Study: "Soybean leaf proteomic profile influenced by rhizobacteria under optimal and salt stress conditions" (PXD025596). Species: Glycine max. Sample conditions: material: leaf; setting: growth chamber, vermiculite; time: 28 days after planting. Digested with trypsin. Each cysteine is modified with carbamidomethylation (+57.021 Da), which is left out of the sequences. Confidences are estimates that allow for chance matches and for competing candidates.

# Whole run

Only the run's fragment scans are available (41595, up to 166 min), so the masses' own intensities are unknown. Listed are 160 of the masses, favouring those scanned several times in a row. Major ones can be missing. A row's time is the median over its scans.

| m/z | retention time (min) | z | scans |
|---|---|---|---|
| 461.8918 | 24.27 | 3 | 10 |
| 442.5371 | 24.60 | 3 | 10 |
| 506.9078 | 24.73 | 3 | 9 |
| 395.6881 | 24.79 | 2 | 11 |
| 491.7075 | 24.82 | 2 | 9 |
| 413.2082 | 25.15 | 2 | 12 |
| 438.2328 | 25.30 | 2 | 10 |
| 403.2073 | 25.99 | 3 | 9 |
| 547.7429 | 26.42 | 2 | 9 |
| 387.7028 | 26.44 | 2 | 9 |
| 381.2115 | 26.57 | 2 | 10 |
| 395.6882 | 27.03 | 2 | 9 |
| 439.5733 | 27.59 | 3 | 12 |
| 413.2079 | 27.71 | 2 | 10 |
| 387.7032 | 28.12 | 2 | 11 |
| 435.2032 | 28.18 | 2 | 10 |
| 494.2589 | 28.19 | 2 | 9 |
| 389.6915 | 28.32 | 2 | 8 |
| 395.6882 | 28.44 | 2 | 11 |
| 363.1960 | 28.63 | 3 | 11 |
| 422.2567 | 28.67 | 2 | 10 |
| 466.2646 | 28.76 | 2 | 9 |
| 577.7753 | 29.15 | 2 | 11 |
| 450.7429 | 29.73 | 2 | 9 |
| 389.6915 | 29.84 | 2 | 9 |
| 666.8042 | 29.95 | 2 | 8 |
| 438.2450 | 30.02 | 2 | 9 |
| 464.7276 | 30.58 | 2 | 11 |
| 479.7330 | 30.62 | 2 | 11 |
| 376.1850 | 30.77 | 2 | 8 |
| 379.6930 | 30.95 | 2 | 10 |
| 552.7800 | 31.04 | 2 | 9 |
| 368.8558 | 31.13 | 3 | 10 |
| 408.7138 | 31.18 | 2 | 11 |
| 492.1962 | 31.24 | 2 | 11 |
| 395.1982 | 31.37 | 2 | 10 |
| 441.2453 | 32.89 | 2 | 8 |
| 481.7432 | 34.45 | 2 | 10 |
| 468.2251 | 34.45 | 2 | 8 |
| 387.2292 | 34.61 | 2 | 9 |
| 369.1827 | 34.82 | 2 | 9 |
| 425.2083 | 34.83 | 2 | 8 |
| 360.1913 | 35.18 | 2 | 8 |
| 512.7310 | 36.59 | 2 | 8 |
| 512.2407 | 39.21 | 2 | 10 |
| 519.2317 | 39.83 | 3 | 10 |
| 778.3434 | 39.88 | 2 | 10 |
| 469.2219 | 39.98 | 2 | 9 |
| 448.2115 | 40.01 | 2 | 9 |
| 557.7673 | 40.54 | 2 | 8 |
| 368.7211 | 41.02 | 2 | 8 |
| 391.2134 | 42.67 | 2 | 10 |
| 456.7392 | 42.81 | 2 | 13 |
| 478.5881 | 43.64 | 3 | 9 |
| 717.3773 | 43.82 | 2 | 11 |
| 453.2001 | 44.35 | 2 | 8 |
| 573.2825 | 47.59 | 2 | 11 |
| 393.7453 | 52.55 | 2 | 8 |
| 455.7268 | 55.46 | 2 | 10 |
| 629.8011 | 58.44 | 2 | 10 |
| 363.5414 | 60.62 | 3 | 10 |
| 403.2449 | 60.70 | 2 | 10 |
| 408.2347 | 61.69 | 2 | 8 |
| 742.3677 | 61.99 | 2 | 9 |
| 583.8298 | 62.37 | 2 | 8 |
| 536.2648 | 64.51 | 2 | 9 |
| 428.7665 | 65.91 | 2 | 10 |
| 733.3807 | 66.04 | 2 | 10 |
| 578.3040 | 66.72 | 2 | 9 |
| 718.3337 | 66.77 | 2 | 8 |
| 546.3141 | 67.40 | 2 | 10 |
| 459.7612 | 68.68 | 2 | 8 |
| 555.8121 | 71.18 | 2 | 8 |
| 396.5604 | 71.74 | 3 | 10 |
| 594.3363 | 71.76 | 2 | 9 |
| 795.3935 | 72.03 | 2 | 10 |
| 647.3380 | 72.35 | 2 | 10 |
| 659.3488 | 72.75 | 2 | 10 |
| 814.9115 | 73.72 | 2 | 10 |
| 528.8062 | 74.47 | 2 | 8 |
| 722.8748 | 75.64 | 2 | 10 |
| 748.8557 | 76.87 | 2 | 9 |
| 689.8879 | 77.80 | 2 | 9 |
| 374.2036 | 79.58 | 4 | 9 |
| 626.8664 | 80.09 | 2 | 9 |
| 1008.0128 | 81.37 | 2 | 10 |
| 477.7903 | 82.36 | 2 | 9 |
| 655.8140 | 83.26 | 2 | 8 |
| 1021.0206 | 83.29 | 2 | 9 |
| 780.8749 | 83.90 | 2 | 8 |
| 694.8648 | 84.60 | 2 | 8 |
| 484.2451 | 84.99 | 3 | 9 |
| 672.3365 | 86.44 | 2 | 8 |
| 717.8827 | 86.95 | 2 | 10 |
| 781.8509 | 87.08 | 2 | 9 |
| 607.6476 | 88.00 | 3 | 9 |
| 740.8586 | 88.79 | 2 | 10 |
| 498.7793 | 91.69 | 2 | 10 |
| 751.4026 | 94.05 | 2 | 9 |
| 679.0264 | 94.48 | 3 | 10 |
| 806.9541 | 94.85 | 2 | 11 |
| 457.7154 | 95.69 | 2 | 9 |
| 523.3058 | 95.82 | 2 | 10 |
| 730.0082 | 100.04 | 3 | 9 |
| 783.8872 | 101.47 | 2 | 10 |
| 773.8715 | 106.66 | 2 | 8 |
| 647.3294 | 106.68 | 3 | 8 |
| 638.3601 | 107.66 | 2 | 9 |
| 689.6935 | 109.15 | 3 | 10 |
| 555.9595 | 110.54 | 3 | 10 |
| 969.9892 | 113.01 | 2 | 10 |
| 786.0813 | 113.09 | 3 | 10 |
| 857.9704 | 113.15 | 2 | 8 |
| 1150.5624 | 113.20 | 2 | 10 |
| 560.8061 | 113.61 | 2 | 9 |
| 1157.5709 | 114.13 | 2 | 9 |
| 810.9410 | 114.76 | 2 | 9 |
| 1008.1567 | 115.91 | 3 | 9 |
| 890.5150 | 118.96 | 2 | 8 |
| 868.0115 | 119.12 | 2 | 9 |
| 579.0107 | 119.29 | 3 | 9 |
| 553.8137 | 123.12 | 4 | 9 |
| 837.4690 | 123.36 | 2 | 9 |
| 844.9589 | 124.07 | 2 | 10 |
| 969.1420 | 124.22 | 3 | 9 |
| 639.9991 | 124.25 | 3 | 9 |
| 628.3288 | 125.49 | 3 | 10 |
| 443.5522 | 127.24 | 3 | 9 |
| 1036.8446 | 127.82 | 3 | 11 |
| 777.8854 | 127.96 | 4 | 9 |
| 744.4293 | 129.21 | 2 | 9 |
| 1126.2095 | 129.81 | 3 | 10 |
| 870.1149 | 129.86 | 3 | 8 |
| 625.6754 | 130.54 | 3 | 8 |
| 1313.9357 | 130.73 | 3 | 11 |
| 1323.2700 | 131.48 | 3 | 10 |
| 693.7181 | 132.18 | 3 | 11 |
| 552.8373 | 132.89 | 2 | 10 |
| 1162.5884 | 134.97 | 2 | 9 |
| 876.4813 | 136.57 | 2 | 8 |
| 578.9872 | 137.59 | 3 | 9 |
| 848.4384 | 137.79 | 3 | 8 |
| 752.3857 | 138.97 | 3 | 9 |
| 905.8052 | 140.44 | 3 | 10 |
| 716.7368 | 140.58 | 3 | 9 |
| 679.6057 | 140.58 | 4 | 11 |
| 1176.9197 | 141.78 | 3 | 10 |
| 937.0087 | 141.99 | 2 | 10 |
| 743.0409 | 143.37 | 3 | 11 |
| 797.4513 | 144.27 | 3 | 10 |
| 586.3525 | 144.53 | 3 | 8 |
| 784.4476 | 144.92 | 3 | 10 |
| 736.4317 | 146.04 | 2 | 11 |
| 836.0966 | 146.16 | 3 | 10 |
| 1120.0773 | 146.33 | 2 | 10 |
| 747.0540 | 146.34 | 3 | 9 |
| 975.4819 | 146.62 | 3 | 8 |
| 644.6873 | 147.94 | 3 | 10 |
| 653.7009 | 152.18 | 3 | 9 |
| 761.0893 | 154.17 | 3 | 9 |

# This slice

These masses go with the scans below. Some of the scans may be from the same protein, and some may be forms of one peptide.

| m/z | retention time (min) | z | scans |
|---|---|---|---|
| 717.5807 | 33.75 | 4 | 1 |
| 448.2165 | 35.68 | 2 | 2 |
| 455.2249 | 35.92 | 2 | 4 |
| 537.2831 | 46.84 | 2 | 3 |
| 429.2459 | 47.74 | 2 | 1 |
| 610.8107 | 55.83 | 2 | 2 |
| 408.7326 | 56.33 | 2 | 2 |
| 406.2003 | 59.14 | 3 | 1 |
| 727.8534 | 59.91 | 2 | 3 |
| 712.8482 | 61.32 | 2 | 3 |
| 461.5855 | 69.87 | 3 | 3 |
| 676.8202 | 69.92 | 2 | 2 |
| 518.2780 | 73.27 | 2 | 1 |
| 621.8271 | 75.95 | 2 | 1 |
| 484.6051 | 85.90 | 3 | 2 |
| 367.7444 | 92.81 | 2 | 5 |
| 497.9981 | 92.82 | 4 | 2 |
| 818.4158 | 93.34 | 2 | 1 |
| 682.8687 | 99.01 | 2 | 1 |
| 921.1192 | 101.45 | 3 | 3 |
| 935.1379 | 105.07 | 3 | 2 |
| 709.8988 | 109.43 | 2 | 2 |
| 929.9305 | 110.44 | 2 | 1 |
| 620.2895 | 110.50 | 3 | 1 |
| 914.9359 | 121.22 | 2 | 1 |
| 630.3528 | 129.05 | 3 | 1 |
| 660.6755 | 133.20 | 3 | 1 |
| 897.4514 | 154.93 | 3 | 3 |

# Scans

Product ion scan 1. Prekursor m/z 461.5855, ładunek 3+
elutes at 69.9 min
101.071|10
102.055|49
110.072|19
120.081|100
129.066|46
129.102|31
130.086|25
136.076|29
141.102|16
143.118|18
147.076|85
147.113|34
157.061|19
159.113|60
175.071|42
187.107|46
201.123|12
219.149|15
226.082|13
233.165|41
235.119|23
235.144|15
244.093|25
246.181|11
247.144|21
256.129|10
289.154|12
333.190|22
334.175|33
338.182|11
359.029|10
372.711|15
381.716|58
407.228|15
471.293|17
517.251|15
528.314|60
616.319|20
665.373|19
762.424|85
Best candidate: SSSVFIPHGPGAVK [99%]
Identified fragments: Imm-F = 120.081 | a2 = 147.076 | y8 = 762.424 | y3(2+) = 159.113 | y6 = 528.314 | y8(2+) = 381.716 | int. GA = 129.066 | int. SV = 187.107 | b2 = 175.071 | y1 = 147.113 | int. SVF = 334.175 | y1-H2O = 129.102 | b3-H2O = 244.093 | y1-NH3 = 130.086 | int. PH = 235.119 | y7(2+) = 333.190 | int. VF = 247.144 | y7 = 665.373 | Imm-H = 110.072 | b2-H2O = 157.061 | y5 = 471.293 | int. PHGPGA = 517.251 | int. VF-CO = 219.149 | y2 = 246.181 | int. GA-CO = 101.071

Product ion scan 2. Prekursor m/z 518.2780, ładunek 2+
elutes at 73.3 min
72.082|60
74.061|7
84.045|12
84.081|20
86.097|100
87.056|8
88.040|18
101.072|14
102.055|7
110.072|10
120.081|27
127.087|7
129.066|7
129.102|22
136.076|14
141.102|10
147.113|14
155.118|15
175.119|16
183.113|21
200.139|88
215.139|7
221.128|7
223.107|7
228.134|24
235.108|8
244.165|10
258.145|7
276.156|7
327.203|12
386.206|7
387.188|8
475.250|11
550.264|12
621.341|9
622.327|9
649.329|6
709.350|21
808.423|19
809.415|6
Best candidate: NLVSFAQEK [99%]
Identified fragments: Imm-L/I = 86.097 | a2 = 200.139 | Imm-V = 72.082 | Imm-F = 120.081 | b2 = 228.134 | y1-H2O = 129.102 | y6 = 709.350 | Imm-K-NH3 = 84.081 | y7 = 808.423 | Imm-Q = 101.072 | y1 = 147.113 | Imm-E-H2O = 84.045 | b3 = 327.203 | y4 = 475.250 | a1 = 87.056 | y3-NH3 = 387.188 | int. SF = 235.108 | y2-H2O = 258.145 | y3-H2O = 386.206 | Imm-E = 102.055 | y2 = 276.156

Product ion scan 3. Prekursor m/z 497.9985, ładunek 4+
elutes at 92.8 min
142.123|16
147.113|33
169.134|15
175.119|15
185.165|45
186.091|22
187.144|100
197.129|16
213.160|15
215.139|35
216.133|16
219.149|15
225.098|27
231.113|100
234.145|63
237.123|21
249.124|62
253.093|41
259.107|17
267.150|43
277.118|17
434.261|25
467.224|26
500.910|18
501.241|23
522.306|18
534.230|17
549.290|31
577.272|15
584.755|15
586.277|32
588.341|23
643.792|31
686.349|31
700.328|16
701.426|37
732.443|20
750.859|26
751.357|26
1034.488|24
Best candidate: EFVLTLDHSNFHDTVSK [99%]
Identified fragments: int. LT-CO = 187.144 | y2 = 234.145 | a2 = 249.124 | int. VL-CO = 185.165 | int. DH = 253.093 | int. LT = 215.139 | y1 = 147.113 | y10(2+) = 586.277 | y5 = 549.290 | y11(2+) = 643.792 | y6 = 686.349 | int. HS = 225.098 | y13(2+) isotope = 751.357 | y12(3+) = 467.224 | y13(2+) = 750.859 | y4 = 434.261 | y9 = 1034.488 | y13(3+) isotope = 501.241 | y13(3+) = 500.910 | b2-H2O = 259.107 | b2 = 277.118 | y2-H2O = 216.133 | y12(2+) = 700.328 | int. LT-H2O = 197.129 | int. VL = 213.160 | y10-H2O(2+) = 577.272

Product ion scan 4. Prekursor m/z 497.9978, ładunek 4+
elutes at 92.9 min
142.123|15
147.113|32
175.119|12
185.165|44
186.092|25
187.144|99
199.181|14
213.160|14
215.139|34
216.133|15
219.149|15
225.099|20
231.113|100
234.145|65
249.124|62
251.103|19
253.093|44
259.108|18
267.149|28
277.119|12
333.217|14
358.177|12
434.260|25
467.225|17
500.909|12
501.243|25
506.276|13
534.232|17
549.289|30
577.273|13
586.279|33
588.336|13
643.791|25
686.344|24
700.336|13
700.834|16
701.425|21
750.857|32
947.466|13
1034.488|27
Same precursor as scan 3 and at about the same time. Recurring here: that scan's y6, y9, y10(2+), y11(2+), y12(2+), y12(3+), y13(2+) and y13(3+).
Best candidate: EFVLTLDHSNFHDTVSK [99%]
Identified fragments: int. LT-CO = 187.144 | y2 = 234.145 | a2 = 249.124 | int. VL-CO = 185.165 | int. DH = 253.093 | int. LT = 215.139 | y10(2+) = 586.279 | y1 = 147.113 | y13(2+) = 750.857 | y5 = 549.289 | y9 = 1034.488 | y11(2+) = 643.791 | y4 = 434.260 | y6 = 686.344 | int. HS = 225.099 | b2-H2O = 259.108 | y12(3+) = 467.225 | y12(2+) isotope = 700.834 | y2-H2O = 216.133 | y3 = 333.217 | int. VL = 213.160 | y12(2+) = 700.336 | y8 = 947.466 | y10-H2O(2+) = 577.273 | b3-H2O = 358.177 | b2 = 277.119 | y13(3+) = 500.909

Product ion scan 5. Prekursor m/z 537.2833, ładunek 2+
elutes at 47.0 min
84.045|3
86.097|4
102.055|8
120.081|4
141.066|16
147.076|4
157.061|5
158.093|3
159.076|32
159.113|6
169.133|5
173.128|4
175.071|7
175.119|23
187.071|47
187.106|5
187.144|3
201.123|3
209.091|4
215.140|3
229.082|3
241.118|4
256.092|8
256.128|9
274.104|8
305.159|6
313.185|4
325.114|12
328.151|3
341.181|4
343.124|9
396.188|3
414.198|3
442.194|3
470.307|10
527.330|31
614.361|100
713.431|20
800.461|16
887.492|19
Best candidate: GESSVSGPVVR [99%]
Identified fragments: y6 = 614.361 | b2 = 187.071 | a2 = 159.076 | y5 = 527.330 | y1 = 175.119 | y7 = 713.431 | y9 = 887.492 | y8 = 800.461 | y4 = 470.307 | b4-H2O = 343.124 | b3-H2O = 256.092 | Imm-E = 102.055 | b3 = 274.104 | int. SS = 175.071 | int. SV-CO = 159.113 | int. SV = 187.106 | int. SS-H2O = 157.061 | int. VSGP = 341.181 | int. SS-CO = 147.076 | y1-NH3 = 158.093 | Imm-E-H2O = 84.045 | b5-H2O = 442.194

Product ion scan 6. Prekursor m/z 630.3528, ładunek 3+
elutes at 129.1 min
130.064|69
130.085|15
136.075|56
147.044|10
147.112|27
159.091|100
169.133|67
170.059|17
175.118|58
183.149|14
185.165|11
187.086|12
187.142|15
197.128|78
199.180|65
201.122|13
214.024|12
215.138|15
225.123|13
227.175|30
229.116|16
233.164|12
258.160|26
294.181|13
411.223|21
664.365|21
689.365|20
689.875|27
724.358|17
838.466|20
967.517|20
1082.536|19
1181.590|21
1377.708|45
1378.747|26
Best candidate: ILWVPVVDEWNLLHR [99%]
Identified fragments: Imm-W = 159.091 | int. VP = 197.128 | int. VP-CO = 169.133 | a2 = 199.180 | y1 = 175.118 | y11 = 1377.708 | b2 = 227.175 | y6-NH3(2+) = 411.223 | y9 = 1181.590 | y6 = 838.466 | y11(2+) = 689.365 | y7 = 967.517 | y8 = 1082.536

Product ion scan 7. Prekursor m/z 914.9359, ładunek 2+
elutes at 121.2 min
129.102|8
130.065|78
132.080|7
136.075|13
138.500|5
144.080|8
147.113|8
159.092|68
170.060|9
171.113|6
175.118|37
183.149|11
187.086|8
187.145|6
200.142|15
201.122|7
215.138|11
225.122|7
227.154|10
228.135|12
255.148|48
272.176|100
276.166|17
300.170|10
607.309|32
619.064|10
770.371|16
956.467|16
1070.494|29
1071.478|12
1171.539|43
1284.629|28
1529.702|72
Best candidate: WLGGMLTNWYTTETR [99%]
Identified fragments: a2 = 272.176 | y13 = 1529.702 | Imm-W = 159.092 | y9 = 1171.539 | y1 = 175.118 | y5 = 607.309 | y8 = 1070.494 | y10 = 1284.629 | y2 = 276.166 | y6 = 770.371 | Imm-Y = 136.075 | int. LGG = 228.135 | int. LT = 215.138 | b2 = 300.170 | int. LT-CO = 187.145 | int. LG = 171.113

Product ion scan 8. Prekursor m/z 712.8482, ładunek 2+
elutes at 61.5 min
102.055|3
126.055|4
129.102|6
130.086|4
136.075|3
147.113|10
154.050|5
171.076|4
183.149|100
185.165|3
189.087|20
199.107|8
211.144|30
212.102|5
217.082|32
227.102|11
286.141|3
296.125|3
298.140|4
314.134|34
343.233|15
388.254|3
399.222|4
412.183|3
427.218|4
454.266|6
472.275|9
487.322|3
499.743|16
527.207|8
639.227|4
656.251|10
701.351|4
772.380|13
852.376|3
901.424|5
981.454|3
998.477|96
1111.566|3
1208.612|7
Best candidate: SEPIPEANDEPVK [99%]
Identified fragments: int. PI-CO = 183.149 | y9 = 998.477 | b3 = 314.134 | b2 = 217.082 | int. PI = 211.144 | a2 = 189.087 | y9(2+) = 499.743 | y3 = 343.233 | y7 = 772.380 | int. EP = 227.102 | int. PEANDE = 656.251 | y1 = 147.113 | y4 = 472.275 | int. PEAND = 527.207 | int. EP-CO = 199.107 | y11 = 1208.612 | y4-H2O = 454.266 | y1-H2O = 129.102 | y8 = 901.424 | int. PEA = 298.140 | a4 = 399.222 | b4 = 427.218 | y1-NH3 = 130.086 | y6 = 701.351 | a3 = 286.141 | int. PEAN = 412.183 | b3-H2O = 296.125 | y9-NH3 = 981.454 | y10 = 1111.566 | Imm-E = 102.055

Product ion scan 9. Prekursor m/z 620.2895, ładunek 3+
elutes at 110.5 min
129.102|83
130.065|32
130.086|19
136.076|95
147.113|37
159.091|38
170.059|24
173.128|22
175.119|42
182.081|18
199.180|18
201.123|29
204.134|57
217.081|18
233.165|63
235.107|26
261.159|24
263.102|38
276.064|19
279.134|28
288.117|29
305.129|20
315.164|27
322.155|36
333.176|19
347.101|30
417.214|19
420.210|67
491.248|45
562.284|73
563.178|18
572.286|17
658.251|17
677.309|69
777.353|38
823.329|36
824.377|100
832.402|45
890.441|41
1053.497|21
Best candidate: FLSEACDLVFDAASEGK [99%]
Identified fragments: y8 = 824.377 | y1-H2O = 129.102 | y6 = 562.284 | y7 = 677.309 | y4 = 420.210 | a2 = 233.165 | y2 = 204.134 | y5 = 491.248 | int. FD = 263.102 | y1 = 147.113 | b7 = 823.329 | int. ACD = 347.101 | int. SEA = 288.117 | int. LS = 201.123 | y3-H2O = 315.164 | int. FD-CO = 235.107 | b2 = 261.159 | int. LS-CO = 173.128 | int. CD = 276.064 | y1-NH3 = 130.086 | y3 = 333.176 | int. SE = 217.081

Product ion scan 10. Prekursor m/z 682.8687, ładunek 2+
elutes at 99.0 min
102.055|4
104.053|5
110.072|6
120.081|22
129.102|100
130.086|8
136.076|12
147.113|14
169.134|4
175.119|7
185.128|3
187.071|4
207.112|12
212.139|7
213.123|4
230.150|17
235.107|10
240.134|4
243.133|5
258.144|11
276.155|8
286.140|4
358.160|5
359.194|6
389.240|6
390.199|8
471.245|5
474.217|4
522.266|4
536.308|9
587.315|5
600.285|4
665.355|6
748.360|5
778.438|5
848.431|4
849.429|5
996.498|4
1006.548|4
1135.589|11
Best candidate: TKEDIIEFIEK [99%]
Identified fragments: y1-H2O = 129.102 | Imm-F = 120.081 | b2 = 230.150 | y1 = 147.113 | y9 = 1135.589 | y2-H2O = 258.144 | y4 = 536.308 | y1-NH3 = 130.086 | y2 = 276.155 | b2-H2O = 212.139 | b3 = 359.194 | y5 = 665.355 | y3 = 389.240 | y6 = 778.438 | int. EDII = 471.245 | int. EDI = 358.160 | y8 = 1006.548 | Imm-E = 102.055 | b4 = 474.217 | b2-NH3 = 213.123

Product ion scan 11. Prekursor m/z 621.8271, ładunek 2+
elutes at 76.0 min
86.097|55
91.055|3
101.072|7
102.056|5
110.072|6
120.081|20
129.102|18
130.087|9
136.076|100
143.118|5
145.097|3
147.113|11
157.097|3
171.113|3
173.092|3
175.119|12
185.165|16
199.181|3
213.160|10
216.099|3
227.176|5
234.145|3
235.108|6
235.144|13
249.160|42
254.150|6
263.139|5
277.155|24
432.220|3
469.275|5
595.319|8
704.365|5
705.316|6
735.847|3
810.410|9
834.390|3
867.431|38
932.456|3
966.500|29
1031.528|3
Best candidate: LYVGSQSLGYR [99%]
Identified fragments: Imm-Y = 136.076 | Imm-L/I = 86.097 | a2 = 249.160 | y8 = 867.431 | y9 = 966.500 | b2 = 277.155 | int. VG-CO = 129.102 | int. YV-CO = 235.144 | y1 = 175.119 | y7 = 810.410 | y5 = 595.319 | Imm-Q = 101.072 | int. YV = 263.139 | int. LG-CO = 143.118 | int. LG = 171.113 | int. VG = 157.097 | int. SQ = 216.099

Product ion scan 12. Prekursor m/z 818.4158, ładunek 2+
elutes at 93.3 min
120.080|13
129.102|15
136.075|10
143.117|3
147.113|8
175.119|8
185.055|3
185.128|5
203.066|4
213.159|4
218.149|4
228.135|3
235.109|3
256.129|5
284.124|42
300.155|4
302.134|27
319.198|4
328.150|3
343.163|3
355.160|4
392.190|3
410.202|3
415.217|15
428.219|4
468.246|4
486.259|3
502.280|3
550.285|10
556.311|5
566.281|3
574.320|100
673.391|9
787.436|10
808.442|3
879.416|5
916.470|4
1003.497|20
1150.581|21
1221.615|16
Best candidate: DSVLAFSENVPGTTAK [99%]
Identified fragments: y6 = 574.320 | b3-H2O = 284.124 | b3 = 302.134 | y11 = 1150.581 | y10 = 1003.497 | y12 = 1221.615 | y1-H2O = 129.102 | b4 = 415.217 | Imm-F = 120.080 | y8 = 787.436 | y7 = 673.391 | y1 = 147.113 | int. LA = 185.128 | y6-H2O = 556.311 | int. PGT = 256.129 | y2 = 218.149 | y3 = 319.198 | b5-H2O = 468.246 | b2 = 203.066 | y9 = 916.470 | int. VL = 213.159 | b2-H2O = 185.055 | b5 = 486.259 | int. ENV = 343.163 | int. FS = 235.109

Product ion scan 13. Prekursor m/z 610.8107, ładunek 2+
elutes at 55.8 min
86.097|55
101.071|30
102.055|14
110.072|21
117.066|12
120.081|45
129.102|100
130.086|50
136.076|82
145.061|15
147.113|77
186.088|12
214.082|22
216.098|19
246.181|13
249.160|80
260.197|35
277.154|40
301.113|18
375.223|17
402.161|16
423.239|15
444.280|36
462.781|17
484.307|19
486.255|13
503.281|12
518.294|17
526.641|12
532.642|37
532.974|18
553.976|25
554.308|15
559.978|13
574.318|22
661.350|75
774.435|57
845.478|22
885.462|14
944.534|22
Best candidate: GSSSQLSAQDLK [99%]
Identified fragments: y1-H2O = 129.102 | y1 = 147.113 | y6 = 661.350 | y7 = 774.435 | Imm-L/I = 86.097 | y1-NH3 = 130.086 | y2 = 260.197 | Imm-Q = 101.071 | y5 = 574.318 | b3-H2O = 214.082 | int. SQ = 216.098 | b4-H2O = 301.113 | y3 = 375.223 | int. SAQD = 402.161 | b2 = 145.061 | y8-NH3 = 885.462 | y4-NH3 = 486.255 | a2 = 117.066 | y4 = 503.281

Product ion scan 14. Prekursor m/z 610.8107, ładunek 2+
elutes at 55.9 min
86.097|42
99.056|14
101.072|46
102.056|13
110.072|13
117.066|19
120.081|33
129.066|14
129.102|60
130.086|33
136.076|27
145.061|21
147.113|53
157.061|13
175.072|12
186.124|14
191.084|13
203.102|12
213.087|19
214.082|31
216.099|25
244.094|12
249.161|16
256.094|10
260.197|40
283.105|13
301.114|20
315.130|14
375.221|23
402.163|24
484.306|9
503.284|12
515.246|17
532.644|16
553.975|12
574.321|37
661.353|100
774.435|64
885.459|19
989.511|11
The same precursor as scan 13 and at about the same time. Recurring here: that scan's b2, y1, y2, y3, y4, y5, y6 and y7.
Best candidate: GSSSQLSAQDLK [99%]
Identified fragments: y6 = 661.353 | y7 = 774.435 | y1-H2O = 129.102 | y1 = 147.113 | Imm-Q = 101.072 | Imm-L/I = 86.097 | y2 = 260.197 | y5 = 574.321 | y1-NH3 = 130.086 | b3-H2O = 214.082 | int. SQ = 216.099 | int. SAQD = 402.163 | y3 = 375.221 | b2 = 145.061 | b4-H2O = 301.114 | y8-NH3 = 885.459 | a2 = 117.066 | int. AQD = 315.130 | int. SS-H2O = 157.061 | int. QD = 244.094 | int. SS = 175.072 | y4 = 503.284

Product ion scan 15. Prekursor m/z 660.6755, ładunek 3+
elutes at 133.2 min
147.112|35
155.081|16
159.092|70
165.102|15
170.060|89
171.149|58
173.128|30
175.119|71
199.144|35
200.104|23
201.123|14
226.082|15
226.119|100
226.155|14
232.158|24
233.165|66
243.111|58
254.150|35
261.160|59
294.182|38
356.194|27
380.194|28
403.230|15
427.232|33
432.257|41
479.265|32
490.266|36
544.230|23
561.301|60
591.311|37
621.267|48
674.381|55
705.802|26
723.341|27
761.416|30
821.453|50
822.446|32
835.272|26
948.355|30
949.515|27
Best candidate: NQLAIEYAQQFLETVGR [99%]
Identified fragments: y1 = 175.119 | y5 = 561.301 | b2 = 243.111 | y6 = 674.381 | y7 = 821.453 | y4 = 432.257 | b4 = 427.232 | b3 = 356.194 | y8 = 949.515 | b2-NH3 = 226.082

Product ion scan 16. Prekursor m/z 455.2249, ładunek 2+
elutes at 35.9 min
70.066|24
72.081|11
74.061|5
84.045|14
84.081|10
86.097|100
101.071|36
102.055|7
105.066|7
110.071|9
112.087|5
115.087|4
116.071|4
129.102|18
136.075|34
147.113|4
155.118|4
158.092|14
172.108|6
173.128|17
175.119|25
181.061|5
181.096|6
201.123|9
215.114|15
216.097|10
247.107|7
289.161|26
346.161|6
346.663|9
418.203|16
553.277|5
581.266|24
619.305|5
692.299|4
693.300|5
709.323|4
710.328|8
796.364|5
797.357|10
Best candidate: LSQYEGGR [99%]
Identified fragments: Imm-L/I = 86.097 | Imm-Q = 101.071 | Imm-Y = 136.075 | y3 = 289.161 | y1 = 175.119 | y5 = 581.266 | a2 = 173.128 | y4 = 418.203 | y2-NH3 = 215.114 | y1-NH3 = 158.092 | Imm-E-H2O = 84.045 | int. SQ = 216.097 | b2 = 201.123 | Imm-E = 102.055 | y6-H2O(2+) = 346.161 | y7 = 796.364 | Imm-R-NH3 = 112.087 | y6-NH3 = 692.299 | y6 = 709.323

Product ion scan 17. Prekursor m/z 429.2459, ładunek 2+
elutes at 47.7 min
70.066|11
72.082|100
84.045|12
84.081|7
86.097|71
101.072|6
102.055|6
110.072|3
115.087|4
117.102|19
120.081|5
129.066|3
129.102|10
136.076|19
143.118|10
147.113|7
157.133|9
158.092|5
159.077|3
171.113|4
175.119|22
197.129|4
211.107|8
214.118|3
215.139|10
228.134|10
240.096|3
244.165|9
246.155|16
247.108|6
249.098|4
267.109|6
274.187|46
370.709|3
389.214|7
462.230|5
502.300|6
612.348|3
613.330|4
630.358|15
Best candidate: VQQLDVR [99%]
Identified fragments: Imm-V = 72.082 | Imm-L/I = 86.097 | y2 = 274.187 | y1 = 175.119 | y5 = 630.358 | Imm-Q-NH3 = 84.045 | b2 = 228.134 | b2-NH3 = 211.107 | y3 = 389.214 | Imm-Q = 101.072 | y4 = 502.300 | y1-NH3 = 158.092 | y5-NH3 = 613.330 | y6-H2O(2+) = 370.709 | y5-H2O = 612.348

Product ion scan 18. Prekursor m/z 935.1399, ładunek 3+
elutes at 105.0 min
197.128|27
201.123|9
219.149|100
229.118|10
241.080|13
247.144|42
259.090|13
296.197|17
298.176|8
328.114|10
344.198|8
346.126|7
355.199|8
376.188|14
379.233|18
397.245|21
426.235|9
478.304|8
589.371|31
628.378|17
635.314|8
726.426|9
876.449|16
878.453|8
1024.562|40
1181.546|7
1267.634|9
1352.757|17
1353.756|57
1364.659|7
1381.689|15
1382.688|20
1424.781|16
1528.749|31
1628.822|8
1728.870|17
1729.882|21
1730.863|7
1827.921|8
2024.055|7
Best candidate: FVEESSTPVVTVFNNEPSNHPFVVK [90%]
Identified fragments: a2 = 219.149 | b2 = 247.144 | y9 = 1024.562 | y5 = 589.371 | y13 = 1528.749 | int. PV = 197.128 | int. TPVV = 397.245 | y15 isotope = 1729.882 | y12 isotope = 1382.688 | int. PVV = 296.197 | y15 = 1728.870 | y12 = 1381.689 | b3 = 376.188 | int. EE = 259.090 | int. EE-H2O = 241.080 | int. EES-H2O = 328.114 | int. VE = 229.118 | y6 = 726.426 | int. VT = 201.123 | y11 = 1267.634 | y6-NH3(2+) = 355.199 | y16 = 1827.921 | int. TPV = 298.176 | int. PFV = 344.198 | int. EES = 346.126 | y18 = 2024.055 | y12-NH3 = 1364.659

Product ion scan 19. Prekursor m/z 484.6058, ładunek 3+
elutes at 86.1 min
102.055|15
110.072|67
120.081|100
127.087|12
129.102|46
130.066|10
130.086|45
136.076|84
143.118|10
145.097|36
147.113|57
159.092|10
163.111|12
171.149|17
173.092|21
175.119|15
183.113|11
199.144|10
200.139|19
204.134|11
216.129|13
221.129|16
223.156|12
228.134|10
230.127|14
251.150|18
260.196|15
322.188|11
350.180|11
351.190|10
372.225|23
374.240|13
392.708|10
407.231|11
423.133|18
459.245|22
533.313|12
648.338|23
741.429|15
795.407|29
Best candidate: HLAHLETYLGGIK [99%]
Identified fragments: Imm-Y = 136.076 | Imm-H = 110.072 | y1 = 147.113 | y1-H2O = 129.102 | y1-NH3 = 130.086 | b4 = 459.245 | b2 = 251.150 | y2 = 260.196 | Imm-E = 102.055 | b4(2+) = 230.127 | y4 = 374.240 | a2 = 223.156 | b3 = 322.188 | b6(2+) = 351.190 | b7-H2O(2+) = 392.708 | int. LGG = 228.134

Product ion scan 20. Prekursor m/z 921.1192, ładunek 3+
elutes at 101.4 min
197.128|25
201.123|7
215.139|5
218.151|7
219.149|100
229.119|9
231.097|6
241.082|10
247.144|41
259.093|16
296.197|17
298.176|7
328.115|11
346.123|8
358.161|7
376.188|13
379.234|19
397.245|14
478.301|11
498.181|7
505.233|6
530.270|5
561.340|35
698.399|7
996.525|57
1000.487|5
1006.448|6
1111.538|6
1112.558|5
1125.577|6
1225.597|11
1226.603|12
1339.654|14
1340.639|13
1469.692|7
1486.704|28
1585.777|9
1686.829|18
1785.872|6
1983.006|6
Best candidate: FVEESSTPVVTVFNNDPSNHPFVAK [99%]
Identified fragments: a2 = 219.149 | y9 = 996.525 | b2 = 247.144 | y5 = 561.340 | y13 = 1486.704 | int. PV = 197.128 | y15 = 1686.829 | int. PVV = 296.197 | int. EE = 259.093 | y12 = 1339.654 | int. TPVV = 397.245 | b3 = 376.188 | y11 isotope = 1226.603 | int. EES-H2O = 328.115 | y11 = 1225.597 | int. EE-H2O = 241.082 | y14 = 1585.777 | int. VE = 229.119 | int. EES = 346.123 | y6 = 698.399 | int. VEE = 358.161 | int. TPV = 298.176 | y2-NH3 = 201.123 | y13-NH3 = 1469.692 | y2 = 218.151 | int. EE-CO = 231.097 | y10 = 1111.538 | y16 = 1785.872 | b4 = 505.233

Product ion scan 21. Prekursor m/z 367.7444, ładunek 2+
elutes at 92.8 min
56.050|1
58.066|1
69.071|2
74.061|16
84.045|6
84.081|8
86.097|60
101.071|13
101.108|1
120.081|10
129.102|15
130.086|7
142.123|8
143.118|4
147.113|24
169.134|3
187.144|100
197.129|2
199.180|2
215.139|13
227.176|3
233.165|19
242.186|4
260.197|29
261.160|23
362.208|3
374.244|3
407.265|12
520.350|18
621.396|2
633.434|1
Best candidate: no reliable match

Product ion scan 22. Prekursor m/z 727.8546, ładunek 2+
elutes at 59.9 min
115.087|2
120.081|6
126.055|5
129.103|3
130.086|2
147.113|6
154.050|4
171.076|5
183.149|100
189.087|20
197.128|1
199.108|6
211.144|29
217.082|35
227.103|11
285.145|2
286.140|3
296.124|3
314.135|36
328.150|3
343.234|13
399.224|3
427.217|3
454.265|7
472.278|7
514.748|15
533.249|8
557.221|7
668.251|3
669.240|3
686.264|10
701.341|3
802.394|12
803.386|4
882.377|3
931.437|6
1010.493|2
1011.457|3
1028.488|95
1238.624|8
Best candidate: SEPIPETNDEPVK [99%]
Identified fragments: int. PI-CO = 183.149 | y9 = 1028.488 | b3 = 314.135 | b2 = 217.082 | int. PI = 211.144 | a2 = 189.087 | y9(2+) = 514.748 | y3 = 343.234 | y7 = 802.394 | int. EP = 227.103 | int. PETNDE = 686.264 | y11 = 1238.624 | y4 = 472.278 | y4-H2O = 454.265 | int. PETND = 557.221 | y1 = 147.113 | y8 = 931.437 | int. EP-CO = 199.108 | y6 = 701.341 | a3 = 286.140 | int. PET = 328.150 | b4 = 427.217 | y9-NH3 = 1011.457 | b3-H2O = 296.124 | a4 = 399.224 | y1-H2O = 129.103 | y1-NH3 = 130.086 | int. PV = 197.128

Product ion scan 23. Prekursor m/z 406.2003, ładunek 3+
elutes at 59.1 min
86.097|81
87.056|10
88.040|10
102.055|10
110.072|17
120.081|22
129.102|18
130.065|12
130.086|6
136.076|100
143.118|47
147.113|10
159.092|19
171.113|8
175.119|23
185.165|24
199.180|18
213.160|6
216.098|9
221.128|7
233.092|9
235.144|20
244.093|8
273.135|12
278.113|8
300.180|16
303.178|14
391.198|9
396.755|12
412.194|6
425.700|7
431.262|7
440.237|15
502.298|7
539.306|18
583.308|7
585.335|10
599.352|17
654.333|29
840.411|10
Best candidate: VYNWDVHQR [99%]
Identified fragments: Imm-Y = 136.076 | y5 = 654.333 | y1 = 175.119 | a2 = 235.144 | Imm-W = 159.092 | y4 = 539.306 | Imm-H = 110.072 | y3 = 440.237 | y2 = 303.178 | y6 = 840.411 | Imm-N = 87.056 | Imm-D = 88.040 | y6-NH3(2+) = 412.194

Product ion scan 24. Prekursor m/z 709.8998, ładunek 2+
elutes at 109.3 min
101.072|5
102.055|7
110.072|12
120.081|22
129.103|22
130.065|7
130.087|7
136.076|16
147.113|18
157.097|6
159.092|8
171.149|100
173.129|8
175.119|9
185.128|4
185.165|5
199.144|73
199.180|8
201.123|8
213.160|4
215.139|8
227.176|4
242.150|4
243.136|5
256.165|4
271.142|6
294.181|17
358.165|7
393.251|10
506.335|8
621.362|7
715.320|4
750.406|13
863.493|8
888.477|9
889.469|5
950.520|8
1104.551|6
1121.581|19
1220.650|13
Best candidate: VVVGNSLEDIVFK [99%]
Identified fragments: a2 = 171.149 | b2 = 199.144 | y1-H2O = 129.103 | Imm-F = 120.081 | y10 = 1121.581 | y1 = 147.113 | y2 = 294.181 | y6 = 750.406 | y11 = 1220.650 | y3 = 393.251 | y7 = 863.493 | int. SL-CO = 173.129 | y8 = 950.520 | y4 = 506.335 | int. SL = 201.123 | int. LE-CO = 215.139 | y1-NH3 = 130.087 | y5 = 621.362 | Imm-E = 102.055 | int. VG = 157.097 | int. VGN = 271.142 | y10-NH3 = 1104.551 | int. IV-CO = 185.165 | int. LE = 243.136 | int. VVG = 256.165 | int. IV = 213.160

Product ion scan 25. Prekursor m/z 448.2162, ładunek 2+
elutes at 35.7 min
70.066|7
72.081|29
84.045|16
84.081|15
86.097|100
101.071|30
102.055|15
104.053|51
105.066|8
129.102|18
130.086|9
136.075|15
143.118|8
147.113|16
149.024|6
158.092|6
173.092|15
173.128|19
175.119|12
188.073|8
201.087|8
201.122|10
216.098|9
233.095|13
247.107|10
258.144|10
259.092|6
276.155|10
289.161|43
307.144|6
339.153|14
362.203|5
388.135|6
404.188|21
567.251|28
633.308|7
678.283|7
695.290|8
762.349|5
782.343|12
Best candidate: LSQYDGGR [99%]
Identified fragments: Imm-L/I = 86.097 | y3 = 289.161 | Imm-Q = 101.071 | y5 = 567.251 | y4 = 404.188 | a2 = 173.128 | Imm-Q-NH3 = 84.045 | Imm-Y = 136.075 | y6-H2O(2+) = 339.153 | y7 = 782.343 | y1 = 175.119 | b2 = 201.122 | int. SQ = 216.098 | y6-NH3 = 678.283 | y1-NH3 = 158.092

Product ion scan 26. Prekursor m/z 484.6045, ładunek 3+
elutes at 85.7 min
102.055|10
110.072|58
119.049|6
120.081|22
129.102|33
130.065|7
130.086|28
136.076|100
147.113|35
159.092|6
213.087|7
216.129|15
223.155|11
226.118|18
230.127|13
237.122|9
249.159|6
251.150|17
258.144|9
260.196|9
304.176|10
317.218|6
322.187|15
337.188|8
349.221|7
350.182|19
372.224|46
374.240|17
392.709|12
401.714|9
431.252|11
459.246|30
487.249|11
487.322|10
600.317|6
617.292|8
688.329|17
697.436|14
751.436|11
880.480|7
The same precursor as scan 19 and at about the same time. Recurring here: scan 19's b2, b3, b4, b4(2+), y1, y2 and y4.
Best candidate: HLAHLETYLGGIK [99%]
Identified fragments: Imm-Y = 136.076 | Imm-H = 110.072 | y1 = 147.113 | y1-H2O = 129.102 | b4 = 459.246 | y1-NH3 = 130.086 | b2 = 251.150 | y4 = 374.240 | b3 = 322.187 | b4(2+) = 230.127 | b7-H2O(2+) = 392.709 | a4 = 431.252 | y7 = 751.436 | a2 = 223.155 | b3-H2O = 304.176 | Imm-E = 102.055 | y5 = 487.322 | y2 = 260.196 | b7(2+) = 401.714 | y8 = 880.480 | y3 = 317.218
Further peaks fit a co-eluting peptide: KPDFEAYIDPQK/3 at m/z 484.24, with y3 = 372.224 | y4 = 487.249 | b5 = 617.292 | b6 = 688.329

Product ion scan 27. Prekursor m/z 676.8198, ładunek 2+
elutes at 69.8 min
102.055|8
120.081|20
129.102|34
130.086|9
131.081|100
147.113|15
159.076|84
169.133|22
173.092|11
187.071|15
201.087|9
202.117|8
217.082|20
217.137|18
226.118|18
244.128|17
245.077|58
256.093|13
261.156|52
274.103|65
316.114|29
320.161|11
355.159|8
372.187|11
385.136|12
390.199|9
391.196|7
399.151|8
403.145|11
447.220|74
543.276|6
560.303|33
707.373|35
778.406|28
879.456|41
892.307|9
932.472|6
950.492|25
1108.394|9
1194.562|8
Best candidate: SADEATAFIGENK [99%]
Identified fragments: a2 = 131.081 | b2 = 159.076 | y4 = 447.220 | b3 = 274.103 | int. DE = 245.077 | y2 = 261.156 | y8 = 879.456 | y6 = 707.373 | y1-H2O = 129.102 | y5 = 560.303 | int. ADE = 316.114 | y7 = 778.406 | y9 = 950.492 | Imm-F = 120.081 | int. DE-CO = 217.082 | y2-NH3 = 244.128 | int. AD = 187.071 | y1 = 147.113 | b3-H2O = 256.093 | b4-H2O = 385.136 | int. AT = 173.092 | b4 = 403.145 | y3-H2O = 372.187 | int. TAF = 320.161 | y3 = 390.199 | y1-NH3 = 130.086 | int. EA = 201.087 | Imm-E = 102.055 | y11 = 1194.562 | int. ATAF = 391.196 | y5-NH3 = 543.276

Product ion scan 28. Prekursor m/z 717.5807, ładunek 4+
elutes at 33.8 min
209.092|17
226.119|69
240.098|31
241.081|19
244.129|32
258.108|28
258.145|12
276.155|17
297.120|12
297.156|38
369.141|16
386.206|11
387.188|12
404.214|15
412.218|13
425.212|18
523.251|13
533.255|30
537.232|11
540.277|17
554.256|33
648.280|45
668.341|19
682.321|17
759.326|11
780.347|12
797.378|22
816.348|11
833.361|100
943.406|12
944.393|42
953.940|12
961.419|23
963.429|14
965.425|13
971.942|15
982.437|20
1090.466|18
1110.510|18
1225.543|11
Best candidate: DKPAQQEQGQDKPAQQEQGQDEQEK [99%]
Identified fragments: y7 = 833.361 | b2-H2O = 226.119 | y5 = 648.280 | y8-NH3 = 944.393 | int. PAQ = 297.156 | int. PAQQE = 554.256 | b2 = 244.129 | int. QE-H2O = 240.098 | y4 = 533.255 | int. QE = 258.108 | y8 = 961.419 | b7 = 797.378 | b6 = 668.341 | b10 = 1110.510 | int. PAQQ = 425.212 | y9 = 1090.466 | b5 = 540.277 | y2 = 276.155 | y3 = 404.214 | y17(2+) = 971.942 | y17-NH3(2+) = 963.429 | b5-NH3 = 523.251 | b4 = 412.218 | b9-NH3 = 965.425 | y3-NH3 = 387.188 | b17(2+) = 953.940 | y2-H2O = 258.145 | b7-NH3 = 780.347 | y8-H2O = 943.406 | y3-H2O = 386.206 | b11 = 1225.543

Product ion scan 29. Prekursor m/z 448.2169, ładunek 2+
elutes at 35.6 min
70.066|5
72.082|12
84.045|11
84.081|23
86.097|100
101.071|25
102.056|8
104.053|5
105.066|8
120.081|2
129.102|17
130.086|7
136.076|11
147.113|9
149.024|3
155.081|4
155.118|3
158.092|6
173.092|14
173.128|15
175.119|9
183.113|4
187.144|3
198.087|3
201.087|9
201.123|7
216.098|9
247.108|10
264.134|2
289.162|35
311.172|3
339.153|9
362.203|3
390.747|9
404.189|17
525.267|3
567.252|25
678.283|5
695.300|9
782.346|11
The same precursor as scan 25 and at about the same time. Shared peaks include scan 25's b2, y1, y3, y4, y5 and y7.
Best candidate: LSQYDGGR [99%]
Identified fragments: Imm-L/I = 86.097 | y3 = 289.162 | y5 = 567.252 | Imm-Q = 101.071 | y4 = 404.189 | a2 = 173.128 | Imm-Y = 136.076 | Imm-Q-NH3 = 84.045 | y7 = 782.346 | int. SQ = 216.098 | y1 = 175.119 | y6-H2O(2+) = 339.153 | b2 = 201.123 | y1-NH3 = 158.092 | y6-NH3 = 678.283 | b2-H2O = 183.113 | int. SQ-H2O = 198.087 | b3-H2O = 311.172

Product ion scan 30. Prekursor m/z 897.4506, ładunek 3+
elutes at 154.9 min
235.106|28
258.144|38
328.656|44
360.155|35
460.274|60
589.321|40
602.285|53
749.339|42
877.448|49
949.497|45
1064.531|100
Best candidate: LFKPFDELFVDFQDFNVEALEK [60%]
Identified fragments: y9 = 1064.531 | y4 = 460.274 | int. PFDEL = 602.285 | b7 = 877.448 | y8 = 949.497 | y5 = 589.321 | y2-H2O = 258.144 | int. PFD = 360.155

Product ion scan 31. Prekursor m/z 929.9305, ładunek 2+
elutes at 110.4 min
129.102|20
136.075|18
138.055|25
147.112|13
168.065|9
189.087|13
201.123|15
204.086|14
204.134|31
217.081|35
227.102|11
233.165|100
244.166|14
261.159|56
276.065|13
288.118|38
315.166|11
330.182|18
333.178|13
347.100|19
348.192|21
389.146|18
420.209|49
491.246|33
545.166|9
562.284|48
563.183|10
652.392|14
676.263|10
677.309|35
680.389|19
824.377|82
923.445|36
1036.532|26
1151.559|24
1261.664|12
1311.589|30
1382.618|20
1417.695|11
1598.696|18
The same neutral mass as scan 9, at another charge and at about the same time. Shared peaks include scan 9's y1, y2, y3, y4, y5, y6, y7 and y8.
Best candidate: FLSEACDLVFDAASEGK [99%]
Identified fragments: a2 = 233.165 | y8 = 824.377 | b2 = 261.159 | y4 = 420.209 | y6 = 562.284 | int. SEA = 288.118 | y9 = 923.445 | y7 = 677.309 | int. SE = 217.081 | y5 = 491.246 | y2 = 204.134 | y12 = 1311.589 | y10 = 1036.532 | y11 = 1151.559 | b3 = 348.192 | y1-H2O = 129.102 | y13 = 1382.618 | int. ACD = 347.100 | b3-H2O = 330.182 | y15 = 1598.696 | int. CDL = 389.146 | int. LS = 201.123 | int. CD = 276.065 | y1 = 147.112 | y3 = 333.178 | int. SE-CO = 189.087 | y3-H2O = 315.166

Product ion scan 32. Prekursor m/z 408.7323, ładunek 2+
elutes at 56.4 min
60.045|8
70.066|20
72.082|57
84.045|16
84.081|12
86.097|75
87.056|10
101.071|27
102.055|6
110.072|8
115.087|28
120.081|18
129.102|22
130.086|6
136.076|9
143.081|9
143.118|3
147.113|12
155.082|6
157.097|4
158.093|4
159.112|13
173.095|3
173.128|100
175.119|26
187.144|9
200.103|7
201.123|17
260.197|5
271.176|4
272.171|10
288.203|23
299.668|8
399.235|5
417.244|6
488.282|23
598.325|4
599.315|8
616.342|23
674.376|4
Best candidate: SLQAELR [99%]
Identified fragments: a2 = 173.128 | Imm-L/I = 86.097 | Imm-Q = 101.071 | y1 = 175.119 | y4 = 488.282 | y5 = 616.342 | y2 = 288.203 | b2 = 201.123 | Imm-E-H2O = 84.045 | y5-H2O(2+) = 299.668 | a1 = 60.045 | y5-NH3 = 599.315 | int. QA = 200.103 | y3 = 417.244 | Imm-E = 102.055 | y3-H2O = 399.235 | y2-NH3 = 271.176 | y1-NH3 = 158.093 | y5-H2O = 598.325

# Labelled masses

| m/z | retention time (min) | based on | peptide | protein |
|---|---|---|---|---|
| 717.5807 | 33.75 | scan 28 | DKPAQQEQGQDKPAQQEQGQDEQEK | Gm pdil-1 |
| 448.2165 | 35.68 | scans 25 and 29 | LSQYDGGR | a variant or close relative of Gm pdil-1 |
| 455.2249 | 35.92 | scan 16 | LSQYEGGR | Gm pdil-1 |
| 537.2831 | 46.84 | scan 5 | GESSVSGPVVR | Gm pdil-1 |
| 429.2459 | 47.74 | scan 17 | VQQLDVR | HIR1 |
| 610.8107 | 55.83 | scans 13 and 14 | GSSSQLSAQDLK | Mitochondrial import inner membrane translocase subunit (C6TNN4) |
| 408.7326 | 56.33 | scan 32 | SLQAELR | chlorophyll(ide) b reductase (I1MI92) |
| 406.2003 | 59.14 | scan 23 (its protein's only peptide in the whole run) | VYNWDVHQR | Prefoldin subunit 3 (C6T5K5) (rests on one peptide) |
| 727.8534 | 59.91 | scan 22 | SEPIPETNDEPVK | a variant or close relative of Gm pdil-1 |
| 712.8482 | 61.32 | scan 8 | SEPIPEANDEPVK | Gm pdil-1 |
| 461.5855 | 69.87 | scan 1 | SSSVFIPHGPGAVK | HIR1 |
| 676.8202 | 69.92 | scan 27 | SADEATAFIGENK | Gm pdil-1 |
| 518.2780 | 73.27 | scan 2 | NLVSFAQEK | chlorophyll(ide) b reductase (I1MI92) |
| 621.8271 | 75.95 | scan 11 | LYVGSQSLGYR | Actin-related protein 4 (I1KJG0) |
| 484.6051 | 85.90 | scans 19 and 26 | HLAHLETYLGGIK | rps2 |
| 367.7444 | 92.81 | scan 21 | unknown | - |
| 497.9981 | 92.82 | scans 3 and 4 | EFVLTLDHSNFHDTVSK | Gm pdil-1 |
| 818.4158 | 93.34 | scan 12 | DSVLAFSENVPGTTAK | a variant or close relative of HIR1 |
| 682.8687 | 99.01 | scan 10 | TKEDIIEFIEK | Gm pdil-1 |
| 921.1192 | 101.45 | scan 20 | FVEESSTPVVTVFNNDPSNHPFVAK | Gm pdil-1 |
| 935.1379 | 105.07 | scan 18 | FVEESSTPVVTVFNNEPSNHPFVVK | a variant or close relative of Gm pdil-1 |
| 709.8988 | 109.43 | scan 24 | VVVGNSLEDIVFK | Gm pdil-1 |
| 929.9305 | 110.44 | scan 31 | FLSEACDLVFDAASEGK | rps2 |
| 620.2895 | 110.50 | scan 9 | FLSEACDLVFDAASEGK | rps2 |
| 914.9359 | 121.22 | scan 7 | WLGGMLTNWYTTETR | rps2 |
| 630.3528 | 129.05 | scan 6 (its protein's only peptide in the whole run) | ILWVPVVDEWNLLHR | SEOf (rests on one peptide) |
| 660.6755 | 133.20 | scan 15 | NQLAIEYAQQFLETVGR | Mitochondrial import inner membrane translocase subunit (C6TNN4) |
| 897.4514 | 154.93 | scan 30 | LFKPFDELFVDFQDFNVEALEK (uncertain) | Gm pdil-1, if the peptide is right |

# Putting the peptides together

- Scans 1, 12 and 17: 3 peptides of Band 7 domain-containing protein (HIR1, I1N627) or of its close relatives.
- Scans 2 and 32: 2 peptides of chlorophyll(ide) b reductase (LOC100797874, I1MI92). These scans cover residues 147-155 and 247-253 of its 349 residues.
- Scans 3, 4, 5, 8, 10, 16, 18, 20, 22, 24, 25, 27, 28 and 29: 12 peptides of Protein disulfide-isomerase (Gm pdil-1, I7FST9) or of its close relatives. Scan 30 may belong here too.
- Scans 7, 9, 19, 26 and 31: 3 peptides of Small ribosomal subunit protein uS2c (rps2, Q2PMT2). These scans cover residues 53-69, 100-114 and 144-156 of its 236 residues.
- Scans 13, 14 and 15: 2 peptides of Mitochondrial import inner membrane translocase subunit (LOC100818844, C6TNN4). These scans cover residues 10-21 and 26-42 of its 86 residues.